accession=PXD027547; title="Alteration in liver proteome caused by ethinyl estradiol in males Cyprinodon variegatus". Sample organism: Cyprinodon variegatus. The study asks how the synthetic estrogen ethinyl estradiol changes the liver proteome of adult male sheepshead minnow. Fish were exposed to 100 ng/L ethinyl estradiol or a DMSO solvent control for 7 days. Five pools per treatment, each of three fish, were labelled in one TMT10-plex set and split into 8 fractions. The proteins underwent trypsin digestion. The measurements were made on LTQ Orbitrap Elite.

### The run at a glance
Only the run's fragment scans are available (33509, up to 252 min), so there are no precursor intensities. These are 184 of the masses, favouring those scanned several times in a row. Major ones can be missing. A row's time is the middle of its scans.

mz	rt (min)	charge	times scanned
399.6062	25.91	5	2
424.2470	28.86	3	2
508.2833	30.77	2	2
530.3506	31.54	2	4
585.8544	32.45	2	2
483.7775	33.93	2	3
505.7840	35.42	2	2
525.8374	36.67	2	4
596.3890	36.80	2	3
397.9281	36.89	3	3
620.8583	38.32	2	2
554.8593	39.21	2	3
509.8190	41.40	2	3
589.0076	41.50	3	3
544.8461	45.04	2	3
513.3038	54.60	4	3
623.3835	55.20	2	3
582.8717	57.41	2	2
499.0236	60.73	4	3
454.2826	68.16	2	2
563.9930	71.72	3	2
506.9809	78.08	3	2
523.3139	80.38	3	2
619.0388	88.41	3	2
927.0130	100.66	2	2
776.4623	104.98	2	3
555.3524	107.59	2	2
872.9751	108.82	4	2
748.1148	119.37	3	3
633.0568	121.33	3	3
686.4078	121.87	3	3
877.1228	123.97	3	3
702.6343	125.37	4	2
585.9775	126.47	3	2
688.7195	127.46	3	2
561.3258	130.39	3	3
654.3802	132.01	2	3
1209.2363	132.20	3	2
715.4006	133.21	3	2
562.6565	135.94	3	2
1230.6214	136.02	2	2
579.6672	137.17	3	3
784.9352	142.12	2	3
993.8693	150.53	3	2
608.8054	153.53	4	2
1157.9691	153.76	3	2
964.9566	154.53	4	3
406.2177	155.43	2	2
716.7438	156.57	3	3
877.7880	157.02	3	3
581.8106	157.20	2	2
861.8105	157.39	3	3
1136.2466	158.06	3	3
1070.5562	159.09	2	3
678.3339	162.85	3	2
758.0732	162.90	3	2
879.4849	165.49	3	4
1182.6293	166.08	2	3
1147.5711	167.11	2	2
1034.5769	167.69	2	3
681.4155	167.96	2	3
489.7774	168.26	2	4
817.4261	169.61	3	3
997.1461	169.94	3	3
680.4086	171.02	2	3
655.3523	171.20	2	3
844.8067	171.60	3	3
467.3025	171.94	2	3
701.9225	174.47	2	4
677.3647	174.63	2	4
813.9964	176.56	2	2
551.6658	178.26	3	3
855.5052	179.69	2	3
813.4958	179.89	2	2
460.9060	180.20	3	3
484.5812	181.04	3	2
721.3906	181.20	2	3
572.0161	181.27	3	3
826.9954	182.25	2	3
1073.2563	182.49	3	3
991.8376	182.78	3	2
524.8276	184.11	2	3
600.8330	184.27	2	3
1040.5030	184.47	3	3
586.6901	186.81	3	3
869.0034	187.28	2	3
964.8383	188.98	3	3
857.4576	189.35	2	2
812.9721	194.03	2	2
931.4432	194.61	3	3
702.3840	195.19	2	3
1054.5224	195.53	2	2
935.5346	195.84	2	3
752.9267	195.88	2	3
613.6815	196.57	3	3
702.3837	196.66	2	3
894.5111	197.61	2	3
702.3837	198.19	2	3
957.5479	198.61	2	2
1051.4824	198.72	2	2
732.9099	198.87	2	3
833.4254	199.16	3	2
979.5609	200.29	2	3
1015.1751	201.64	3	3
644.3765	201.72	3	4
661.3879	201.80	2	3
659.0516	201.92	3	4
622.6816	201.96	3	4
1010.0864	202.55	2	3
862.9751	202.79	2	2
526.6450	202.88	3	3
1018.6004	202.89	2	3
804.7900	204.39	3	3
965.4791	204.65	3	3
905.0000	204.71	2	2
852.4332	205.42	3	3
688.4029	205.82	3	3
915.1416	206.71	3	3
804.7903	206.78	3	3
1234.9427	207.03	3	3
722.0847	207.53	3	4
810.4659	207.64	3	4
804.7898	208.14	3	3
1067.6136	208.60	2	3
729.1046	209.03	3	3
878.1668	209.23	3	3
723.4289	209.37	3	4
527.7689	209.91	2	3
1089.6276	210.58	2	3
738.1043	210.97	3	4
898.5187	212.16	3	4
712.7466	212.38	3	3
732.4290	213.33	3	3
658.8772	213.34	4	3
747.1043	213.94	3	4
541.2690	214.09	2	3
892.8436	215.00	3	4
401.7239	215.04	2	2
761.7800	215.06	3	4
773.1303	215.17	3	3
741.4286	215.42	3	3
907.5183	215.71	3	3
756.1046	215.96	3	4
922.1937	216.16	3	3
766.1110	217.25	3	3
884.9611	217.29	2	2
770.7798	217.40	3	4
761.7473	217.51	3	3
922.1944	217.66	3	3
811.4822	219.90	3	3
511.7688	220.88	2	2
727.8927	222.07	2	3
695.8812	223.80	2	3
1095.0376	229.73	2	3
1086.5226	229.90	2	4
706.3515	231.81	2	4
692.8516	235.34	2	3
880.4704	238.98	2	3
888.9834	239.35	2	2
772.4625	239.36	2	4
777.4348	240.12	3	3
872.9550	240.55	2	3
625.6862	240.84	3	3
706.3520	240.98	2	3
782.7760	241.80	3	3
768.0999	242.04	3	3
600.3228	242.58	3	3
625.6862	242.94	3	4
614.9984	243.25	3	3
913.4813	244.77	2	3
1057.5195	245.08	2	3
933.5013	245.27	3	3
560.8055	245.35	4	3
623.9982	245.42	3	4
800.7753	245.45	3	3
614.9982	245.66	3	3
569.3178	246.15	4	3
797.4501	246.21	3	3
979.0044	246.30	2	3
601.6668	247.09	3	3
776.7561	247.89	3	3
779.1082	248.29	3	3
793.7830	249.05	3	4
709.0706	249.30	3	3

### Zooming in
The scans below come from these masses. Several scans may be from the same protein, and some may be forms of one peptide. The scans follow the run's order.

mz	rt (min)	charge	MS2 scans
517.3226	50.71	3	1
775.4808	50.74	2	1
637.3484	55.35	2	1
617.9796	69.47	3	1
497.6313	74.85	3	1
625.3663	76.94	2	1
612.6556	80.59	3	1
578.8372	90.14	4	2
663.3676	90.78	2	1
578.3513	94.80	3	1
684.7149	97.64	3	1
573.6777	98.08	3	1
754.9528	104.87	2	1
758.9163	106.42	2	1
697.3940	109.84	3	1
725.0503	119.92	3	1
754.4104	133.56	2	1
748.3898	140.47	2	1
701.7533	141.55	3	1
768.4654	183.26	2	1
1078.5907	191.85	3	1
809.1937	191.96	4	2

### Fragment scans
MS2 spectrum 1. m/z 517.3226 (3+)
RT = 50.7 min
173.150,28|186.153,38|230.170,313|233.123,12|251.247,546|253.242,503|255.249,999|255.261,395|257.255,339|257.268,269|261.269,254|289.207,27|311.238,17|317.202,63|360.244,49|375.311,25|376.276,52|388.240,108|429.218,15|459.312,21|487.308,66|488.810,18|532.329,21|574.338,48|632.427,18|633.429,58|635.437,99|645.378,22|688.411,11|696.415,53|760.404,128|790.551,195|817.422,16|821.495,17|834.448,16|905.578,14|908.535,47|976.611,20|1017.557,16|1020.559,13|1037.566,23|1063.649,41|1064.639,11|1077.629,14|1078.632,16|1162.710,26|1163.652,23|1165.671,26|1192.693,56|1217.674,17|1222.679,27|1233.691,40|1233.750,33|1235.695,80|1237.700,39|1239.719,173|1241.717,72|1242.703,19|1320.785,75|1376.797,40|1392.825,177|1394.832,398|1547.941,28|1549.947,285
Leading candidate: (tmt)-SAVSADGK(tmt)K(tmt)
Confidence: fairly confident
Explained peaks:
230.170 cleaved tag
289.207 a(1)
317.202 b(1)
360.244 a(2)
376.276 y(1)
388.240 b(2)
459.312 a(3)
487.308 b(3)
488.810 y(5)^2
532.329 y(6)^2
574.338 b(4)
645.378 b(5)
760.404 b(6)
790.551 y(3)
817.422 b(7)
905.578 y(4)
976.611 y(5)
1063.649 y(6)
1162.710 y(7)
1233.750 y(8)
1549.947 parent

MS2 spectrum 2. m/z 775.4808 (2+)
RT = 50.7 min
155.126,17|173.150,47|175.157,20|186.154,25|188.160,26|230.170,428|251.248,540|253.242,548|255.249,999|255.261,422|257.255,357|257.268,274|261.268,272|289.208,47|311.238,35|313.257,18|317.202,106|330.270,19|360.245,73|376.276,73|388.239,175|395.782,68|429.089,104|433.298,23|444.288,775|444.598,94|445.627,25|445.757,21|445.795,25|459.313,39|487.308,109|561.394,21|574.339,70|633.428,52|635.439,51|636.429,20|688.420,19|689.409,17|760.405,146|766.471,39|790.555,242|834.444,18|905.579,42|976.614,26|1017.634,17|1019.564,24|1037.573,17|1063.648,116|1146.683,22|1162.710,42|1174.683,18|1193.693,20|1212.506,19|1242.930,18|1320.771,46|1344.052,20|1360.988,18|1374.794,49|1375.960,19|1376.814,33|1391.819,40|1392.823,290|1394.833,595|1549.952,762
The same neutral mass as scan 1, at another charge and at about the same time. The peaks in common include that scan's b(4), b(6), y(1), y(3), y(4), y(5), y(6) and y(7).
Leading candidate: (tmt)-SAVSADGK(tmt)K(tmt)
Confidence: confident
Explained peaks:
230.170 cleaved tag
289.208 a(1)
317.202 b(1)
360.245 a(2)
376.276 y(1)
388.239 b(2)
444.288 y(4)-H2O^2
459.313 a(3)
487.308 b(3)
574.339 b(4)
760.405 b(6)
766.471 parent-H2O^2
790.555 y(3)
905.579 y(4)
976.614 y(5)
1063.648 y(6)
1146.683 a(8)
1162.710 y(7)
1174.683 b(8)
1549.952 parent

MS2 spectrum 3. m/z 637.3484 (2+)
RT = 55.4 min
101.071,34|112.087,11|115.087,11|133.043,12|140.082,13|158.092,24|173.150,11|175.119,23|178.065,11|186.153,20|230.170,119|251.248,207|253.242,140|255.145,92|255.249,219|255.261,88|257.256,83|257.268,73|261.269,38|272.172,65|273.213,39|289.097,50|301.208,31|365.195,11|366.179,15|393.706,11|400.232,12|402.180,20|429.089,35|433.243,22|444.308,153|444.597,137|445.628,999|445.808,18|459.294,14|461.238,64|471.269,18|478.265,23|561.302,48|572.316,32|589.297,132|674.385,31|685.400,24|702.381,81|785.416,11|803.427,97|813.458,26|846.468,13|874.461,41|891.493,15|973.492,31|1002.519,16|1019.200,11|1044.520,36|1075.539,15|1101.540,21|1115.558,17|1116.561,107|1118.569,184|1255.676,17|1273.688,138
Leading candidate: (tmt)-AC(cam)QLTAQPR
Confidence: confident
Explained peaks:
101.071 imm. Q
112.087 imm. R-NH3
133.043 imm. C(cam)
158.092 y(1)-NH3
175.119 y(1)
230.170 cleaved tag
255.145 y(2)-NH3
272.172 y(2)
273.213 a(1)
301.208 b(1)
400.232 y(3)
402.180 internal C(cam)QL
433.243 a(2)
461.238 b(2)
471.269 y(4)
561.302 a(3)
572.316 y(5)
589.297 b(3)
674.385 a(4)
685.400 y(6)
702.381 b(4)
785.416 b(5)-H2O
803.427 b(5)
813.458 y(7)
846.468 a(6)
874.461 b(6)
973.492 y(8)
1002.519 b(7)
1273.688 parent

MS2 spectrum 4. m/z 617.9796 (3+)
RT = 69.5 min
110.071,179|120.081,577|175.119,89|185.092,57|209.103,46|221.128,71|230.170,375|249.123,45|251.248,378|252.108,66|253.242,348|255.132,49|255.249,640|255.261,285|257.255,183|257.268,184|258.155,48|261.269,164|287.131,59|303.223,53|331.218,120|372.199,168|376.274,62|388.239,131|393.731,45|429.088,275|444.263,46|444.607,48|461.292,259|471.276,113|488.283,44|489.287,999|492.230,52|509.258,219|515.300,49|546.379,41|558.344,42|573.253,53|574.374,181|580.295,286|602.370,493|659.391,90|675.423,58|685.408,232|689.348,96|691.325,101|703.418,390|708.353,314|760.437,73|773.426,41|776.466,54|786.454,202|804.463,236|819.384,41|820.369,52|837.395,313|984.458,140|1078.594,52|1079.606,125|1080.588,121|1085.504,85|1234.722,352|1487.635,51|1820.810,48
Leading candidate: (tmt)-TGTITTFEQAHNM(ox)R
Confidence: confident
Explained peaks:
110.071 imm. H
120.081 imm. F
175.119 y(1)
230.170 cleaved tag
255.132 y(4)-CH4SO^2
258.155 y(2)-CH4SO
287.131 y(4)^2
303.223 a(1)
331.218 b(1)
372.199 y(3)-CH4SO
388.239 b(2)
461.292 a(3)
471.276 b(3)-H2O
489.287 b(3)
509.258 y(4)-CH4SO
573.253 y(4)
574.374 a(4)
580.295 y(5)-CH4SO
602.370 b(4)
675.423 a(5)
685.408 b(5)-H2O
703.418 b(5)
708.353 y(6)-CH4SO
776.466 a(6)
786.454 b(6)-H2O
804.463 b(6)
837.395 y(7)-CH4SO
984.458 y(8)-CH4SO
1085.504 y(9)-CH4SO

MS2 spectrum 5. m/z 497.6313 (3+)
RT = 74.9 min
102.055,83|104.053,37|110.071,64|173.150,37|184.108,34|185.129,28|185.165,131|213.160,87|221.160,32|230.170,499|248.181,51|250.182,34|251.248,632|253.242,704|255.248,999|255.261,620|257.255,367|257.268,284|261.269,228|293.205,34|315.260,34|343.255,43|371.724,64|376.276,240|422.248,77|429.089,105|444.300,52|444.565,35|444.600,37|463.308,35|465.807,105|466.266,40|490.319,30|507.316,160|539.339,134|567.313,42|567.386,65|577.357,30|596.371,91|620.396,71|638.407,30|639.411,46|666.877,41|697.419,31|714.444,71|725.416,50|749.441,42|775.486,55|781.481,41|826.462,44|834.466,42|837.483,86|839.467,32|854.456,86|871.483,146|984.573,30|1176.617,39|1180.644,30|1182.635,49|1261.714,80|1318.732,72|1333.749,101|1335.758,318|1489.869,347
Leading candidate: (tmt)-LRNEELMK(tmt)
Confidence: fairly confident
Explained peaks:
102.055 imm. E
104.053 imm. M
230.170 cleaved tag
250.182 b(2)^2
315.260 a(1)
343.255 b(1)
371.724 b(4)^2
376.276 y(1)
507.316 y(2)
596.371 b(3)-NH3
620.396 y(3)
725.416 b(4)-NH3
749.441 y(4)
854.456 b(5)-NH3
871.483 b(5)
984.573 b(6)

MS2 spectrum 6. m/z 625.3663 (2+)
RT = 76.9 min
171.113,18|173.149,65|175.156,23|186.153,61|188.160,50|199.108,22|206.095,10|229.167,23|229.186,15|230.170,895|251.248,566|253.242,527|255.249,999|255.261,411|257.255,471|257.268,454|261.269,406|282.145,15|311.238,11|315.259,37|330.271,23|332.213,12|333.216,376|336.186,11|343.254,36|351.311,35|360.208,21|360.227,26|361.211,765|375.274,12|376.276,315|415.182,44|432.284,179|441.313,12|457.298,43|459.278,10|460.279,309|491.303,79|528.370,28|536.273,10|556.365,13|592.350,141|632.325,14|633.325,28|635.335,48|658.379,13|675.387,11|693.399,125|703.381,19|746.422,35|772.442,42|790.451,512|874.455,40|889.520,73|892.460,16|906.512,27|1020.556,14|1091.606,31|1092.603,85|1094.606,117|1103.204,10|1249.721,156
Leading candidate: (tmt)-MVPTTDK(tmt)
Confidence: confident
Explained peaks:
230.170 cleaved tag
333.216 a(1)
361.211 b(1)
376.276 y(1)
415.182 internal PTTD
432.284 a(2)
460.279 b(2)
491.303 y(2)
592.350 y(3)
658.379 b(4)
675.387 y(4)-H2O
693.399 y(4)
772.442 y(5)-H2O
790.451 y(5)
874.455 b(6)
889.520 y(6)
1249.721 parent

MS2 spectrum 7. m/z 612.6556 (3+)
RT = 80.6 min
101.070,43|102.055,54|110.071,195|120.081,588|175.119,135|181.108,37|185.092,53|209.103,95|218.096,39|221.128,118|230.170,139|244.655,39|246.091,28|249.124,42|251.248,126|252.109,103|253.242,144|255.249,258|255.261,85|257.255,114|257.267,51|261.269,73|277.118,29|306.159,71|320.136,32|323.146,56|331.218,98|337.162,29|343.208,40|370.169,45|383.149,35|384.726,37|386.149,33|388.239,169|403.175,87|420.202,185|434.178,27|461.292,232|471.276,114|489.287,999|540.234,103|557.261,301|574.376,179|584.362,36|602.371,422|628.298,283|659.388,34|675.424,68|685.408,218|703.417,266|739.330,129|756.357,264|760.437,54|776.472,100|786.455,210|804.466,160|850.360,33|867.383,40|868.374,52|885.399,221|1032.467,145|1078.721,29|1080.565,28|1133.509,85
Compared with scan 4, the neutral mass is about 15.97 Da lighter. The peaks in common include scan 4's b(1), b(2), b(3), b(4), b(5), b(6) and y(1).
Leading candidate: (tmt)-TGTITTFEQAHNMR
Confidence: fairly confident
Explained peaks:
101.070 imm. Q
102.055 imm. E
110.071 imm. H
120.081 imm. F
175.119 y(1)
181.108 internal AH-CO
209.103 internal AH
218.096 internal NM-CO
221.128 internal TF-CO
230.170 cleaved tag
246.091 internal NM
249.124 internal TF
252.109 internal HN
277.118 internal FE
306.159 y(2)
323.146 internal AHN
331.218 b(1)
337.162 internal QAH
370.169 y(6)-NH3^2
383.149 internal HNM
388.239 b(2)
403.175 y(3)-NH3
420.202 y(3)
461.292 a(3)
471.276 b(3)-H2O
489.287 b(3)
540.234 y(4)-NH3
557.261 y(4)
574.376 a(4)
584.362 b(4)-H2O
602.371 b(4)
628.298 y(5)
675.424 a(5)
685.408 b(5)-H2O
703.417 b(5)
739.330 y(6)-NH3
756.357 y(6)
776.472 a(6)
786.455 b(6)-H2O
804.466 b(6)
867.383 y(7)-H2O
868.374 y(7)-NH3
885.399 y(7)
1032.467 y(8)
1133.509 y(9)

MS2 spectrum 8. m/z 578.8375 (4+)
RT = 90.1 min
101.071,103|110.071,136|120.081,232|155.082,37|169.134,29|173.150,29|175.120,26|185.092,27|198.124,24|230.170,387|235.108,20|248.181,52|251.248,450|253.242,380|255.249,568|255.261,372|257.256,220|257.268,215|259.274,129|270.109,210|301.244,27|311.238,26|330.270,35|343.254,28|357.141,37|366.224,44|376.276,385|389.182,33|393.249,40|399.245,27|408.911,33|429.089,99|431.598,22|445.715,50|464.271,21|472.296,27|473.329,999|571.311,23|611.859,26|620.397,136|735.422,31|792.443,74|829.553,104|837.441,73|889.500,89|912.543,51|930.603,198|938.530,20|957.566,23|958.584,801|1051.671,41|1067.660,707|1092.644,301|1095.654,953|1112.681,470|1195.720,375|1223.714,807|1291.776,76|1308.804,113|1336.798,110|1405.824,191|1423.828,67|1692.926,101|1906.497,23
Leading candidate: (tmt)-IEK(tmt)EHQISPGDFPK(tmt)
Confidence: confident
Explained peaks:
101.071 imm. Q
110.071 imm. H
120.081 imm. F
155.082 internal PG
185.092 internal SP
230.170 cleaved tag
270.109 internal PGD
343.254 b(1)
357.141 internal SPGD
376.276 y(1)
472.296 b(2)
473.329 y(2)
620.397 y(3)
735.422 y(4)
792.443 y(5)
829.553 b(3)
889.500 y(6)
1067.660 a(5)
1095.654 b(5)
1195.720 a(6)
1223.714 b(6)
1308.804 a(7)
1336.798 b(7)
1405.824 b(8)-H2O
1423.828 b(8)
1692.926 b(11)

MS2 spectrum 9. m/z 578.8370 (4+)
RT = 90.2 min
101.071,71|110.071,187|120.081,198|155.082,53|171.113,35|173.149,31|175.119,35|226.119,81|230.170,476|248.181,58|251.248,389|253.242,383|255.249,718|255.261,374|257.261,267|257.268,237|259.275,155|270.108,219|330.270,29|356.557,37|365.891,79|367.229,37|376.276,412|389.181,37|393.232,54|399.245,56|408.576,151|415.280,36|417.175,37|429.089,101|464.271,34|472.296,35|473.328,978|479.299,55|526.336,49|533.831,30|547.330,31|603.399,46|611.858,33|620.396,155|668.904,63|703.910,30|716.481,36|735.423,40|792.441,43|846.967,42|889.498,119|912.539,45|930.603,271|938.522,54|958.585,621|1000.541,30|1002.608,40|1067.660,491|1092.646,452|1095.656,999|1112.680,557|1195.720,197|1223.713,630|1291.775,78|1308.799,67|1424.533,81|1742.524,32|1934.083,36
The same precursor as scan 8 and at about the same time. Recurring here: scan 8's b(5), b(6), y(1), y(2), y(3), y(4), y(5) and y(6).
Leading candidate: (tmt)-IEK(tmt)EHQISPGDFPK(tmt)
Confidence: confident
Explained peaks:
101.071 imm. Q
110.071 imm. H
120.081 imm. F
155.082 internal PG
230.170 cleaved tag
270.108 internal PGD
365.891 b(5)^3
376.276 y(1)
408.576 b(6)^3
415.280 b(3)^2
417.175 internal PGDF
472.296 b(2)
473.328 y(2)
620.396 y(3)
668.904 b(7)^2
703.910 b(8)-NH3^2
735.423 y(4)
792.441 y(5)
846.967 b(11)^2
889.498 y(6)
1067.660 a(5)
1095.656 b(5)
1195.720 a(6)
1223.713 b(6)

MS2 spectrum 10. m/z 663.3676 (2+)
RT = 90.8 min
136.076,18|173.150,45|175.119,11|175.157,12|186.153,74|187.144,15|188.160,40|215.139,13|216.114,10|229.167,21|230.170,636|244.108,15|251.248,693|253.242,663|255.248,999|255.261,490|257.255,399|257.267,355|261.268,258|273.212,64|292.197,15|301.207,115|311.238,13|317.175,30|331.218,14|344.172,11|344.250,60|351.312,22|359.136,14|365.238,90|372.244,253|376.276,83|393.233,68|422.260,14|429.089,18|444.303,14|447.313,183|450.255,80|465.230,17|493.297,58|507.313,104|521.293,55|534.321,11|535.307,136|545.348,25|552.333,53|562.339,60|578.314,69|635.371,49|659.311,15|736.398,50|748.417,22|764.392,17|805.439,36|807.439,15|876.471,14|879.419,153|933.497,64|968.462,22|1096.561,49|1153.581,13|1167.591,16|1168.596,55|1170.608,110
Leading candidate: (tmt)-YGAGWDAK(tmt)
Confidence: confident
Explained peaks:
136.076 imm. Y
230.170 cleaved tag
365.238 a(1)
376.276 y(1)
393.233 b(1)
422.260 a(2)
447.313 y(2)
450.255 b(2)
493.297 a(3)
521.293 b(3)
562.339 y(3)
578.314 b(4)
736.398 a(5)
748.417 y(4)
764.392 b(5)
805.439 y(5)
876.471 y(6)
879.419 b(6)
933.497 y(7)

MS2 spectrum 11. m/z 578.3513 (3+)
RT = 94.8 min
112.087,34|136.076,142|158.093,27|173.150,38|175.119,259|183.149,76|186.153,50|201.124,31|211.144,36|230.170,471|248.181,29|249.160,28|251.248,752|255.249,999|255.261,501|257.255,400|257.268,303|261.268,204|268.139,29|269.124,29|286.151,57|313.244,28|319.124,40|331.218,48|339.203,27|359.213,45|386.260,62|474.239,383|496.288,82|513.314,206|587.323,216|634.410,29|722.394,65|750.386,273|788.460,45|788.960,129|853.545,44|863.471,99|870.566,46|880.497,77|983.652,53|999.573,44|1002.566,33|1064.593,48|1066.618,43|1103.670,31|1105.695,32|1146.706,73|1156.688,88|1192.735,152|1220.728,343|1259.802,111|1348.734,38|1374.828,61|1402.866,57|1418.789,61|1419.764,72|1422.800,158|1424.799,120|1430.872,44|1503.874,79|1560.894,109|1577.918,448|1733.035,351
Leading candidate: (tmt)-EDLYIK(tmt)PIQR
Confidence: confident
Explained peaks:
112.087 imm. R-NH3
136.076 imm. Y
158.093 y(1)-NH3
175.119 y(1)
230.170 cleaved tag
286.151 y(2)-NH3
331.218 a(1)
339.203 internal PIQ
359.213 b(1)
474.239 b(2)
496.288 y(4)-NH3
513.314 y(4)
587.323 b(3)
634.410 internal YIK(tmt)
722.394 a(4)
750.386 b(4)
853.545 y(5)-NH3
863.471 b(5)
870.566 y(5)
983.652 y(6)
1192.735 a(6)
1220.728 b(6)
1259.802 y(8)
1374.828 y(9)
1402.866 a(8)
1430.872 b(8)
1733.035 parent

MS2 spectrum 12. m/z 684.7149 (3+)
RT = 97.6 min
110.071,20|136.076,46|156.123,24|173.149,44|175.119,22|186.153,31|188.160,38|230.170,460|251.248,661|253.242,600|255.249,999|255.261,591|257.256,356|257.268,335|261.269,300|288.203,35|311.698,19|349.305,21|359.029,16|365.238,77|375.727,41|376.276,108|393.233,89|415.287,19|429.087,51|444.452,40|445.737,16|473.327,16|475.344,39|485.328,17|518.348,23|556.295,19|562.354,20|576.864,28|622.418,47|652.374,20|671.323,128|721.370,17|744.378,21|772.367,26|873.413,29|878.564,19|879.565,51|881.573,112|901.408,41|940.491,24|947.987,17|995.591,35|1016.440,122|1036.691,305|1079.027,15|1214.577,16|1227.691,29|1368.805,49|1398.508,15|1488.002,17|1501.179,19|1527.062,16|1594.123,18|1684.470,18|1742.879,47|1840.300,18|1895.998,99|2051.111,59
Leading candidate: (tmt)-YYDTEN(deam)GK(tmt)FVK(tmt)
Confidence: fairly confident
Explained peaks:
136.076 imm. Y
230.170 cleaved tag
365.238 a(1)
376.276 y(1)
393.233 b(1)
475.344 y(2)
556.295 b(2)
622.418 y(3)
671.323 b(3)
744.378 a(4)
772.367 b(4)
873.413 a(5)
901.408 b(5)
1016.440 b(6)
1036.691 y(5)

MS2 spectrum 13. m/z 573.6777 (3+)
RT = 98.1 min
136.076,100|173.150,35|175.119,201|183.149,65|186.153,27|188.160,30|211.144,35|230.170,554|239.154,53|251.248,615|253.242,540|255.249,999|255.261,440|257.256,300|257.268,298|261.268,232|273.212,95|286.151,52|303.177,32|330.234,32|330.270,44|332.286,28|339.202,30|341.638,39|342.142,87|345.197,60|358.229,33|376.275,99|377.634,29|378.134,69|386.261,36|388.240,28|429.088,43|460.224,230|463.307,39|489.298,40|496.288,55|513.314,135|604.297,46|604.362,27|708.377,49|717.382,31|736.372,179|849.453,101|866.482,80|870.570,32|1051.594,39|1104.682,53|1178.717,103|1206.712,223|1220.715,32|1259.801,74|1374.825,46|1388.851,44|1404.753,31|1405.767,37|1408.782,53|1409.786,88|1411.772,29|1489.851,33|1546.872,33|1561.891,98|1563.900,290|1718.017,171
Leading candidate: (tmt)-DDLYLK(tmt)PIQR
Confidence: confident
Explained peaks:
136.076 imm. Y
175.119 y(1)
230.170 cleaved tag
286.151 y(2)-NH3
303.177 y(2)
345.197 b(1)
460.224 b(2)
496.288 y(4)-NH3
513.314 y(4)
708.377 a(4)
736.372 b(4)
849.453 b(5)
870.570 y(5)
1178.717 a(6)
1206.712 b(6)
1259.801 y(8)
1374.825 y(9)

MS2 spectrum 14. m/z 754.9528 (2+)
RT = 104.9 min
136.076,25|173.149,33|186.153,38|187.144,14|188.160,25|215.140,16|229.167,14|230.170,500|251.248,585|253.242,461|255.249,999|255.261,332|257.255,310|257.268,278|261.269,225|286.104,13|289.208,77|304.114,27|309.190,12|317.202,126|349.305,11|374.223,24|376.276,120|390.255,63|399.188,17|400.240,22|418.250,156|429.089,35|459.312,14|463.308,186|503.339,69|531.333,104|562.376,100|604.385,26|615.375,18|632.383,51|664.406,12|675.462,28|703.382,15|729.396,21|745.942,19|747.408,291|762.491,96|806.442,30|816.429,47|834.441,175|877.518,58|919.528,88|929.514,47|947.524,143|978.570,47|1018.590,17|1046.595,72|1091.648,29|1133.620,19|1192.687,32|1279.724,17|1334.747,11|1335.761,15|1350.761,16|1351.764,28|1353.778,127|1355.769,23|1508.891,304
Leading candidate: (tmt)-STLTDSLVSK(tmt)
Confidence: confident
Explained peaks:
230.170 cleaved tag
286.104 internal TDS-H2O
289.208 a(1)
304.114 internal TDS
317.202 b(1)
376.276 y(1)
390.255 a(2)
400.240 b(2)-H2O
418.250 b(2)
463.308 y(2)
503.339 a(3)
531.333 b(3)
562.376 y(3)
604.385 a(4)
632.383 b(4)
675.462 y(4)
729.396 b(5)-H2O
745.942 parent-H2O^2
747.408 b(5)
762.491 y(5)
806.442 a(6)
816.429 b(6)-H2O
834.441 b(6)
877.518 y(6)
919.528 a(7)
929.514 b(7)-H2O
947.524 b(7)
978.570 y(7)
1046.595 b(8)
1091.648 y(8)
1133.620 b(9)
1508.891 parent

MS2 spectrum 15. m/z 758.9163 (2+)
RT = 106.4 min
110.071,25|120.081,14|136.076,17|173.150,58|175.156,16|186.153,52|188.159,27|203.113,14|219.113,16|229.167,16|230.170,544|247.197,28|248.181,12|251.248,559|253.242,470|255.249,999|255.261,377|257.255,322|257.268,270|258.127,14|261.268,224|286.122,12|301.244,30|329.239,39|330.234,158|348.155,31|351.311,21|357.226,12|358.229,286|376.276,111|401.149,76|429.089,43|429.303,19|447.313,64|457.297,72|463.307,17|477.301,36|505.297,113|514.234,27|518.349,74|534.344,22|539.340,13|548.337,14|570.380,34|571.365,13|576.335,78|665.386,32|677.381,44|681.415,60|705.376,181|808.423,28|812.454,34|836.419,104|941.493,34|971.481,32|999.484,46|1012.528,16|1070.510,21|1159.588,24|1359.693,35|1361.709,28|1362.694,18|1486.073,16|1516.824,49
Leading candidate: (tmt)-QFAEMYAAK(tmt)
Confidence: confident
Explained peaks:
120.081 imm. F
136.076 imm. Y
230.170 cleaved tag
330.234 a(1)
348.155 internal FAE
358.229 b(1)
376.276 y(1)
429.303 y(2)-H2O
447.313 y(2)
477.301 a(2)
505.297 b(2)
518.349 y(3)
548.337 a(3)
576.335 b(3)
677.381 a(4)
681.415 y(4)
705.376 b(4)
808.423 a(5)
812.454 y(5)
836.419 b(5)
941.493 y(6)
971.481 a(6)
999.484 b(6)
1012.528 y(7)
1070.510 b(7)
1159.588 y(8)
1516.824 parent

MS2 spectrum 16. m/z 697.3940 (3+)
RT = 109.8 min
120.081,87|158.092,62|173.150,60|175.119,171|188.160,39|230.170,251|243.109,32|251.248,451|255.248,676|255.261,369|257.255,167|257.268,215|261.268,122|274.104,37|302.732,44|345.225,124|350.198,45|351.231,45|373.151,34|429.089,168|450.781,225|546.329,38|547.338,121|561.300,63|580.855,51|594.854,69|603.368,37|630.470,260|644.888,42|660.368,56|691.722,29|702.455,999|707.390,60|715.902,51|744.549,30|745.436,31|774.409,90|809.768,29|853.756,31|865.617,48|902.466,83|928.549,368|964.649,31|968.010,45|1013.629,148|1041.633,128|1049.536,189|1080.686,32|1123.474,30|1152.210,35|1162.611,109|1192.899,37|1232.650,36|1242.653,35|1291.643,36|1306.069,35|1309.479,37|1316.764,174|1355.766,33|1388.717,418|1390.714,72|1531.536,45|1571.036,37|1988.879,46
Leading candidate: (tmt)-K(tmt)DPELFQNVSEGLR
Confidence: confident
Explained peaks:
120.081 imm. F
158.092 y(1)-NH3
175.119 y(1)
230.170 cleaved tag
243.109 internal QN
274.104 internal SEG
345.225 y(3)
561.300 y(5)
594.854 b(6)^2
660.368 y(6)
691.722 parent-NH3^3
702.455 b(2)
707.390 b(8)-NH3^2
715.902 b(8)^2
774.409 y(7)
902.466 y(8)
928.549 b(4)
1041.633 b(5)
1049.536 y(9)
1162.611 y(10)
1316.764 b(7)
1388.717 y(12)

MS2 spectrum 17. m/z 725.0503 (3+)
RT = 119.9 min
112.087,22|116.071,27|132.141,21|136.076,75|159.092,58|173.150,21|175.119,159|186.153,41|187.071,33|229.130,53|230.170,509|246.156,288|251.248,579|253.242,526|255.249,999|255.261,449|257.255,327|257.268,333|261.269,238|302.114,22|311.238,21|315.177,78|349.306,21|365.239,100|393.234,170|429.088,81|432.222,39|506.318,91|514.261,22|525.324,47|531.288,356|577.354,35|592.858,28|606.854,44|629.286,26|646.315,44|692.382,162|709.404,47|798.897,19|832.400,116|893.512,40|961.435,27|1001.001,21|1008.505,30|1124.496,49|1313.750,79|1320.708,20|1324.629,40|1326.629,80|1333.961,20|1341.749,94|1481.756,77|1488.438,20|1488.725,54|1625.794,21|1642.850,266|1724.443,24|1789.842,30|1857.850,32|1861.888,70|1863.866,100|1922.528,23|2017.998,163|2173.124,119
Leading candidate: (tmt)-YLADK(tmt)YEWDVGEAR
Confidence: confident
Explained peaks:
112.087 imm. R-NH3
136.076 imm. Y
159.092 imm. W
175.119 y(1)
229.130 y(2)-NH3
230.170 cleaved tag
246.156 y(2)
365.239 a(1)
393.234 b(1)
432.222 y(4)
506.318 b(2)
514.261 y(5)-NH3
525.324 b(5)^2
531.288 y(5)
577.354 b(3)
606.854 b(6)^2
629.286 y(6)-NH3
646.315 y(6)
692.382 b(4)
798.897 y(11)^2
832.400 y(7)
961.435 y(8)
1124.496 y(9)
1313.750 a(7)
1341.749 b(7)
1481.756 y(10)
1642.850 b(9)
2173.124 parent

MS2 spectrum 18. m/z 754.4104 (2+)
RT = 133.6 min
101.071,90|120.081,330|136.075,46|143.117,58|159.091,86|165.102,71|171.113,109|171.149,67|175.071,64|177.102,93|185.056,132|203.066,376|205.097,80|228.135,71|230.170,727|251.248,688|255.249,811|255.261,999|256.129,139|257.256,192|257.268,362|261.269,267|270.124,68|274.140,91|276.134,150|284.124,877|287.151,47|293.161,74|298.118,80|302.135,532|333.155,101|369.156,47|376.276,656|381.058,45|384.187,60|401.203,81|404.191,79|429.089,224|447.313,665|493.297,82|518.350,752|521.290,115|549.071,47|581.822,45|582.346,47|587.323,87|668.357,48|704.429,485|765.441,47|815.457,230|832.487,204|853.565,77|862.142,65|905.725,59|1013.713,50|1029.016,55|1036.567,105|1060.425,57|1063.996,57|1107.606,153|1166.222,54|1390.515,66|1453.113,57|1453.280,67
Leading candidate: DSVVAGFQWAAK(tmt)
Confidence: confident
Explained peaks:
101.071 imm. Q
120.081 imm. F
143.117 internal VA-CO
159.091 imm. W
171.113 internal VA
175.071 a(2)
177.102 internal GF-CO
185.056 b(2)-H2O
203.066 b(2)
205.097 internal GF
228.135 internal VAG
230.170 cleaved tag
274.140 a(3)
276.134 internal FQ
284.124 b(3)-H2O
302.135 b(3)
333.155 internal GFQ
376.276 y(1)
401.203 b(4)
404.191 internal AGFQ
447.313 y(2)
518.350 y(3)
704.429 y(4)
815.457 y(5)-NH3
832.487 y(5)
1107.606 y(8)

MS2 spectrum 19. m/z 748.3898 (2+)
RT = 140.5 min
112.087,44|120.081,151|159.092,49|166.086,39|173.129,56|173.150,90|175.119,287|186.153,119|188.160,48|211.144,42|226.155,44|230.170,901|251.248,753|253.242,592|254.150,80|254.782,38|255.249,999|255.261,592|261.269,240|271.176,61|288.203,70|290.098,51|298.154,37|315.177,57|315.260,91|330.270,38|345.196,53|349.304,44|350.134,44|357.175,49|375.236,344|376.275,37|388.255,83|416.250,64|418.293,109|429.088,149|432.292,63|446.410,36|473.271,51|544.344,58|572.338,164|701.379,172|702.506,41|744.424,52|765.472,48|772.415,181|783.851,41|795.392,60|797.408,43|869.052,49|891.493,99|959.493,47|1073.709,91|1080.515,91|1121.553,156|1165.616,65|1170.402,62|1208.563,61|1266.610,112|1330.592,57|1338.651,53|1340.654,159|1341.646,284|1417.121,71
Leading candidate: (tmt)-WGVEAFSDSLR
Confidence: confident
Explained peaks:
112.087 imm. R-NH3
120.081 imm. F
159.092 imm. W
175.119 y(1)
230.170 cleaved tag
271.176 y(2)-NH3
288.203 y(2)
290.098 internal SDS
350.134 internal FSD
357.175 internal GVEA
375.236 y(3)
388.255 a(1)
416.250 b(1)
473.271 b(2)
544.344 a(3)
572.338 b(3)
701.379 b(4)
744.424 a(5)
772.415 b(5)
795.392 y(7)
1080.515 y(10)
1121.553 b(8)
1208.563 b(9)

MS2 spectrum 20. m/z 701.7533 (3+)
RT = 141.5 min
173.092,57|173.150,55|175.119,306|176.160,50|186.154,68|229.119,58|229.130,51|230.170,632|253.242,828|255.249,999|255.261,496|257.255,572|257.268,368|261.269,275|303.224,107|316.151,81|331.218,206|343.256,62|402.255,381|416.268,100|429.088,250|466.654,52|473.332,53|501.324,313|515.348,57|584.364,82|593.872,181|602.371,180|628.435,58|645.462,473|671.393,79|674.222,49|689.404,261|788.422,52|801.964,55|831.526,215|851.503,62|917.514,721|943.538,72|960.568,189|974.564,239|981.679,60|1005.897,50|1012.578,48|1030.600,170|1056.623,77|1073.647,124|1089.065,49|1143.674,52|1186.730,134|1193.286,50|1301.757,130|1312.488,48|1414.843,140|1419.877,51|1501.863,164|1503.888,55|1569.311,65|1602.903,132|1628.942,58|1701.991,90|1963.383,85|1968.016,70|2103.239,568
Leading candidate: (tmt)-TAVTSLDLIEADLK(tmt)R
Confidence: confident
Explained peaks:
175.119 y(1)
229.119 internal LD
230.170 cleaved tag
303.224 a(1)
316.151 internal SLD
331.218 b(1)
402.255 b(2)
416.268 y(5)^2
473.332 a(3)
501.324 b(3)
515.348 y(2)-NH3
584.364 b(4)-H2O
593.872 y(8)^2
602.371 b(4)
628.435 y(3)-NH3
645.462 y(3)
671.393 b(5)-H2O
689.404 b(5)
801.964 y(12)^2
831.526 y(5)
851.503 y(13)^2
917.514 b(7)
943.538 y(6)-NH3
960.568 y(6)
1012.578 b(8)-H2O
1030.600 b(8)
1056.623 y(7)-NH3
1073.647 y(7)
1143.674 b(9)
1186.730 y(8)
1301.757 y(9)
1414.843 y(10)
1501.863 y(11)
1701.991 y(13)
2103.239 parent

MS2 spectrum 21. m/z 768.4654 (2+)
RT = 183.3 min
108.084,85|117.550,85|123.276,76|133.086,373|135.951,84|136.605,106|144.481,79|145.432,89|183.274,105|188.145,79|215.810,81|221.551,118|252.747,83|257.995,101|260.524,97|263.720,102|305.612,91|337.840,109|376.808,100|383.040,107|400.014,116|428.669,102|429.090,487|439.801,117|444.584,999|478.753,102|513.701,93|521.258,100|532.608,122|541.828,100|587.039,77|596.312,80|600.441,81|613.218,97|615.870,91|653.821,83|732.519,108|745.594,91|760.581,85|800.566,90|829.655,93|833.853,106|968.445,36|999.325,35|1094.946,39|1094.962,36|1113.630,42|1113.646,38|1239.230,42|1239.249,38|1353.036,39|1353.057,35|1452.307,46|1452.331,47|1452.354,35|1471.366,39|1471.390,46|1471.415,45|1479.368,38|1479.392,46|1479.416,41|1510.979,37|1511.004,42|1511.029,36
Leading candidate: unassigned

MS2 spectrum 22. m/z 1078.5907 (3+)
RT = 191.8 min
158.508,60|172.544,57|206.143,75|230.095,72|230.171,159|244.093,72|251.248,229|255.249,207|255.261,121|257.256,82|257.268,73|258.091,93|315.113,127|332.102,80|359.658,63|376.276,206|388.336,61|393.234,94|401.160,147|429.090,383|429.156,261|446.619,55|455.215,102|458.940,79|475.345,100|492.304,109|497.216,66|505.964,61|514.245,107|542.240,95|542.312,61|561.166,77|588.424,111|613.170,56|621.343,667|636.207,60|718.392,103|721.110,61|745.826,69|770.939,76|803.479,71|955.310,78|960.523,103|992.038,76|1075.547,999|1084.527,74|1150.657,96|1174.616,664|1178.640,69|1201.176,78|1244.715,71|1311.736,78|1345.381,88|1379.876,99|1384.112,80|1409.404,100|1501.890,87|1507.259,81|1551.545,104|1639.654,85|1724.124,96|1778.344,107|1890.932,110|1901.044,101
Leading candidate: (tmt)-YVEPIEDVPC(cam)GNIVGLVGVDQYLVK(tmt)
Confidence: fairly confident
Explained peaks:
230.171 cleaved tag
315.113 internal PC(cam)G
332.102 internal C(cam)GN
376.276 y(1)
393.234 b(1)
429.156 internal PC(cam)GN
455.215 internal PIED
475.345 y(2)
492.304 b(2)
542.240 internal PC(cam)GNI
588.424 y(3)
621.343 b(3)
718.392 b(4)
960.523 b(6)
1075.547 b(7)
1150.657 y(8)
1174.616 b(8)
1501.890 y(12)-NH3

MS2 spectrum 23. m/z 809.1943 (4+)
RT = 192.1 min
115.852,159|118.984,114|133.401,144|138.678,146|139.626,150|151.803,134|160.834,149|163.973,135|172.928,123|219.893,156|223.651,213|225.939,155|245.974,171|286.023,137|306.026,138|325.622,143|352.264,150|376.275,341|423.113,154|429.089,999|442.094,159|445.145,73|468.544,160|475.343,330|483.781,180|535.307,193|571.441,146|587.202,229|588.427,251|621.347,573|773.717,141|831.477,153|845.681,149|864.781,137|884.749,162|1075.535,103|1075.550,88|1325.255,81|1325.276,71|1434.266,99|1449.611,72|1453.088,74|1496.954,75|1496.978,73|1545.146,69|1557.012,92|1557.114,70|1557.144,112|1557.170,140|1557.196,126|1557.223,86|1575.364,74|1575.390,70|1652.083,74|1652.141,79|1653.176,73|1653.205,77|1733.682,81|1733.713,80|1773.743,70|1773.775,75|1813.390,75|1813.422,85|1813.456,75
Same neutral mass as scan 22, in a different charge state and at about the same time. The peaks in common include scan 22's b(3), b(7), y(1), y(2) and y(3).
Leading candidate: (tmt)-YVEPIEDVPC(cam)GNIVGLVGVDQYLVK(tmt)
Confidence: fairly confident
Explained peaks:
376.275 y(1)
475.343 y(2)
588.427 y(3)
621.347 b(3)
831.477 b(5)
1075.550 b(7)

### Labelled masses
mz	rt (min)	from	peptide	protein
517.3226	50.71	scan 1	(tmt)-SAVSADGK(tmt)K(tmt)	Eukaryotic translation elongation factor 2 (A0A3Q2CGD0)
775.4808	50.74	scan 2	(tmt)-SAVSADGK(tmt)K(tmt)	Eukaryotic translation elongation factor 2 (A0A3Q2CGD0)
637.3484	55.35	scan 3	(tmt)-AC(cam)QLTAQPR	a variant or close relative of Eukaryotic translation elongation factor 2 (A0A3Q2CGD0)
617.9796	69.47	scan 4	(tmt)-TGTITTFEQAHNM(ox)R	Eukaryotic translation elongation factor 2 (A0A3Q2CGD0)
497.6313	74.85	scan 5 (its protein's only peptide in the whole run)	(tmt)-LRNEELMK(tmt)	Non-POU domain containing, octamer-binding (A0A3Q2CCZ7) (rests on one peptide)
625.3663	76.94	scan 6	(tmt)-MVPTTDK(tmt)	Eukaryotic translation elongation factor 2 (A0A3Q2CGD0)
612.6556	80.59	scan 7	(tmt)-TGTITTFEQAHNMR	Eukaryotic translation elongation factor 2 (A0A3Q2CGD0)
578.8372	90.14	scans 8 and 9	(tmt)-IEK(tmt)EHQISPGDFPK(tmt)	EH domain-containing protein 1 (A0A3Q2CW28)
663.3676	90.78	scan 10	(tmt)-YGAGWDAK(tmt)	Retinol dehydrogenase 1 (A0A3Q2G9C4)
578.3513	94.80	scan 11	(tmt)-EDLYIK(tmt)PIQR	a variant or close relative of Eukaryotic translation elongation factor 2 (A0A3Q2CGD0)
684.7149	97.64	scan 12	(tmt)-YYDTEN(deam)GK(tmt)FVK(tmt)	Eukaryotic translation elongation factor 2 (A0A3Q2CGD0)
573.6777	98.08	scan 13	(tmt)-DDLYLK(tmt)PIQR	Eukaryotic translation elongation factor 2 (A0A3Q2CGD0)
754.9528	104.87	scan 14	(tmt)-STLTDSLVSK(tmt)	Eukaryotic translation elongation factor 2 (A0A3Q2CGD0)
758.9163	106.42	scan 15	(tmt)-QFAEMYAAK(tmt)	Eukaryotic translation elongation factor 2 (A0A3Q2CGD0)
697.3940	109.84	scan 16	(tmt)-K(tmt)DPELFQNVSEGLR	EH domain-containing protein 1 (A0A3Q2CW28)
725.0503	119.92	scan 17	(tmt)-YLADK(tmt)YEWDVGEAR	Eukaryotic translation elongation factor 2 (A0A3Q2CGD0)
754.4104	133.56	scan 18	DSVVAGFQWAAK(tmt)	Eukaryotic translation elongation factor 2 (A0A3Q2CGD0)
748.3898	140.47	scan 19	(tmt)-WGVEAFSDSLR	Retinol dehydrogenase 1 (A0A3Q2G9C4)
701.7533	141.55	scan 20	(tmt)-TAVTSLDLIEADLK(tmt)R	Retinol dehydrogenase 1 (A0A3Q2G9C4)
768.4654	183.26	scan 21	unlabelled	-
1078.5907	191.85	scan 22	(tmt)-YVEPIEDVPC(cam)GNIVGLVGVDQYLVK(tmt)	Eukaryotic translation elongation factor 2 (A0A3Q2CGD0)
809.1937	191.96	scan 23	(tmt)-YVEPIEDVPC(cam)GNIVGLVGVDQYLVK(tmt)	Eukaryotic translation elongation factor 2 (A0A3Q2CGD0)

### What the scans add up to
- Scans 1, 2, 3, 4, 6, 7, 11, 12, 13, 14, 15, 17, 18, 22 and 23: 12 peptides of Eukaryotic translation elongation factor 2 (A0A3Q2CGD0) or of its close relatives.
- Scans 8, 9 and 16: 2 peptides of EH domain-containing protein 1 (A0A3Q2CW28). These scans cover residues 8-21 and 337-350 of its 532 residues.
- Scans 10, 19 and 20: 3 peptides of Retinol dehydrogenase 1 (A0A3Q2G9C4). These scans cover residues 190-200, 220-234 and 291-298 of its 329 residues.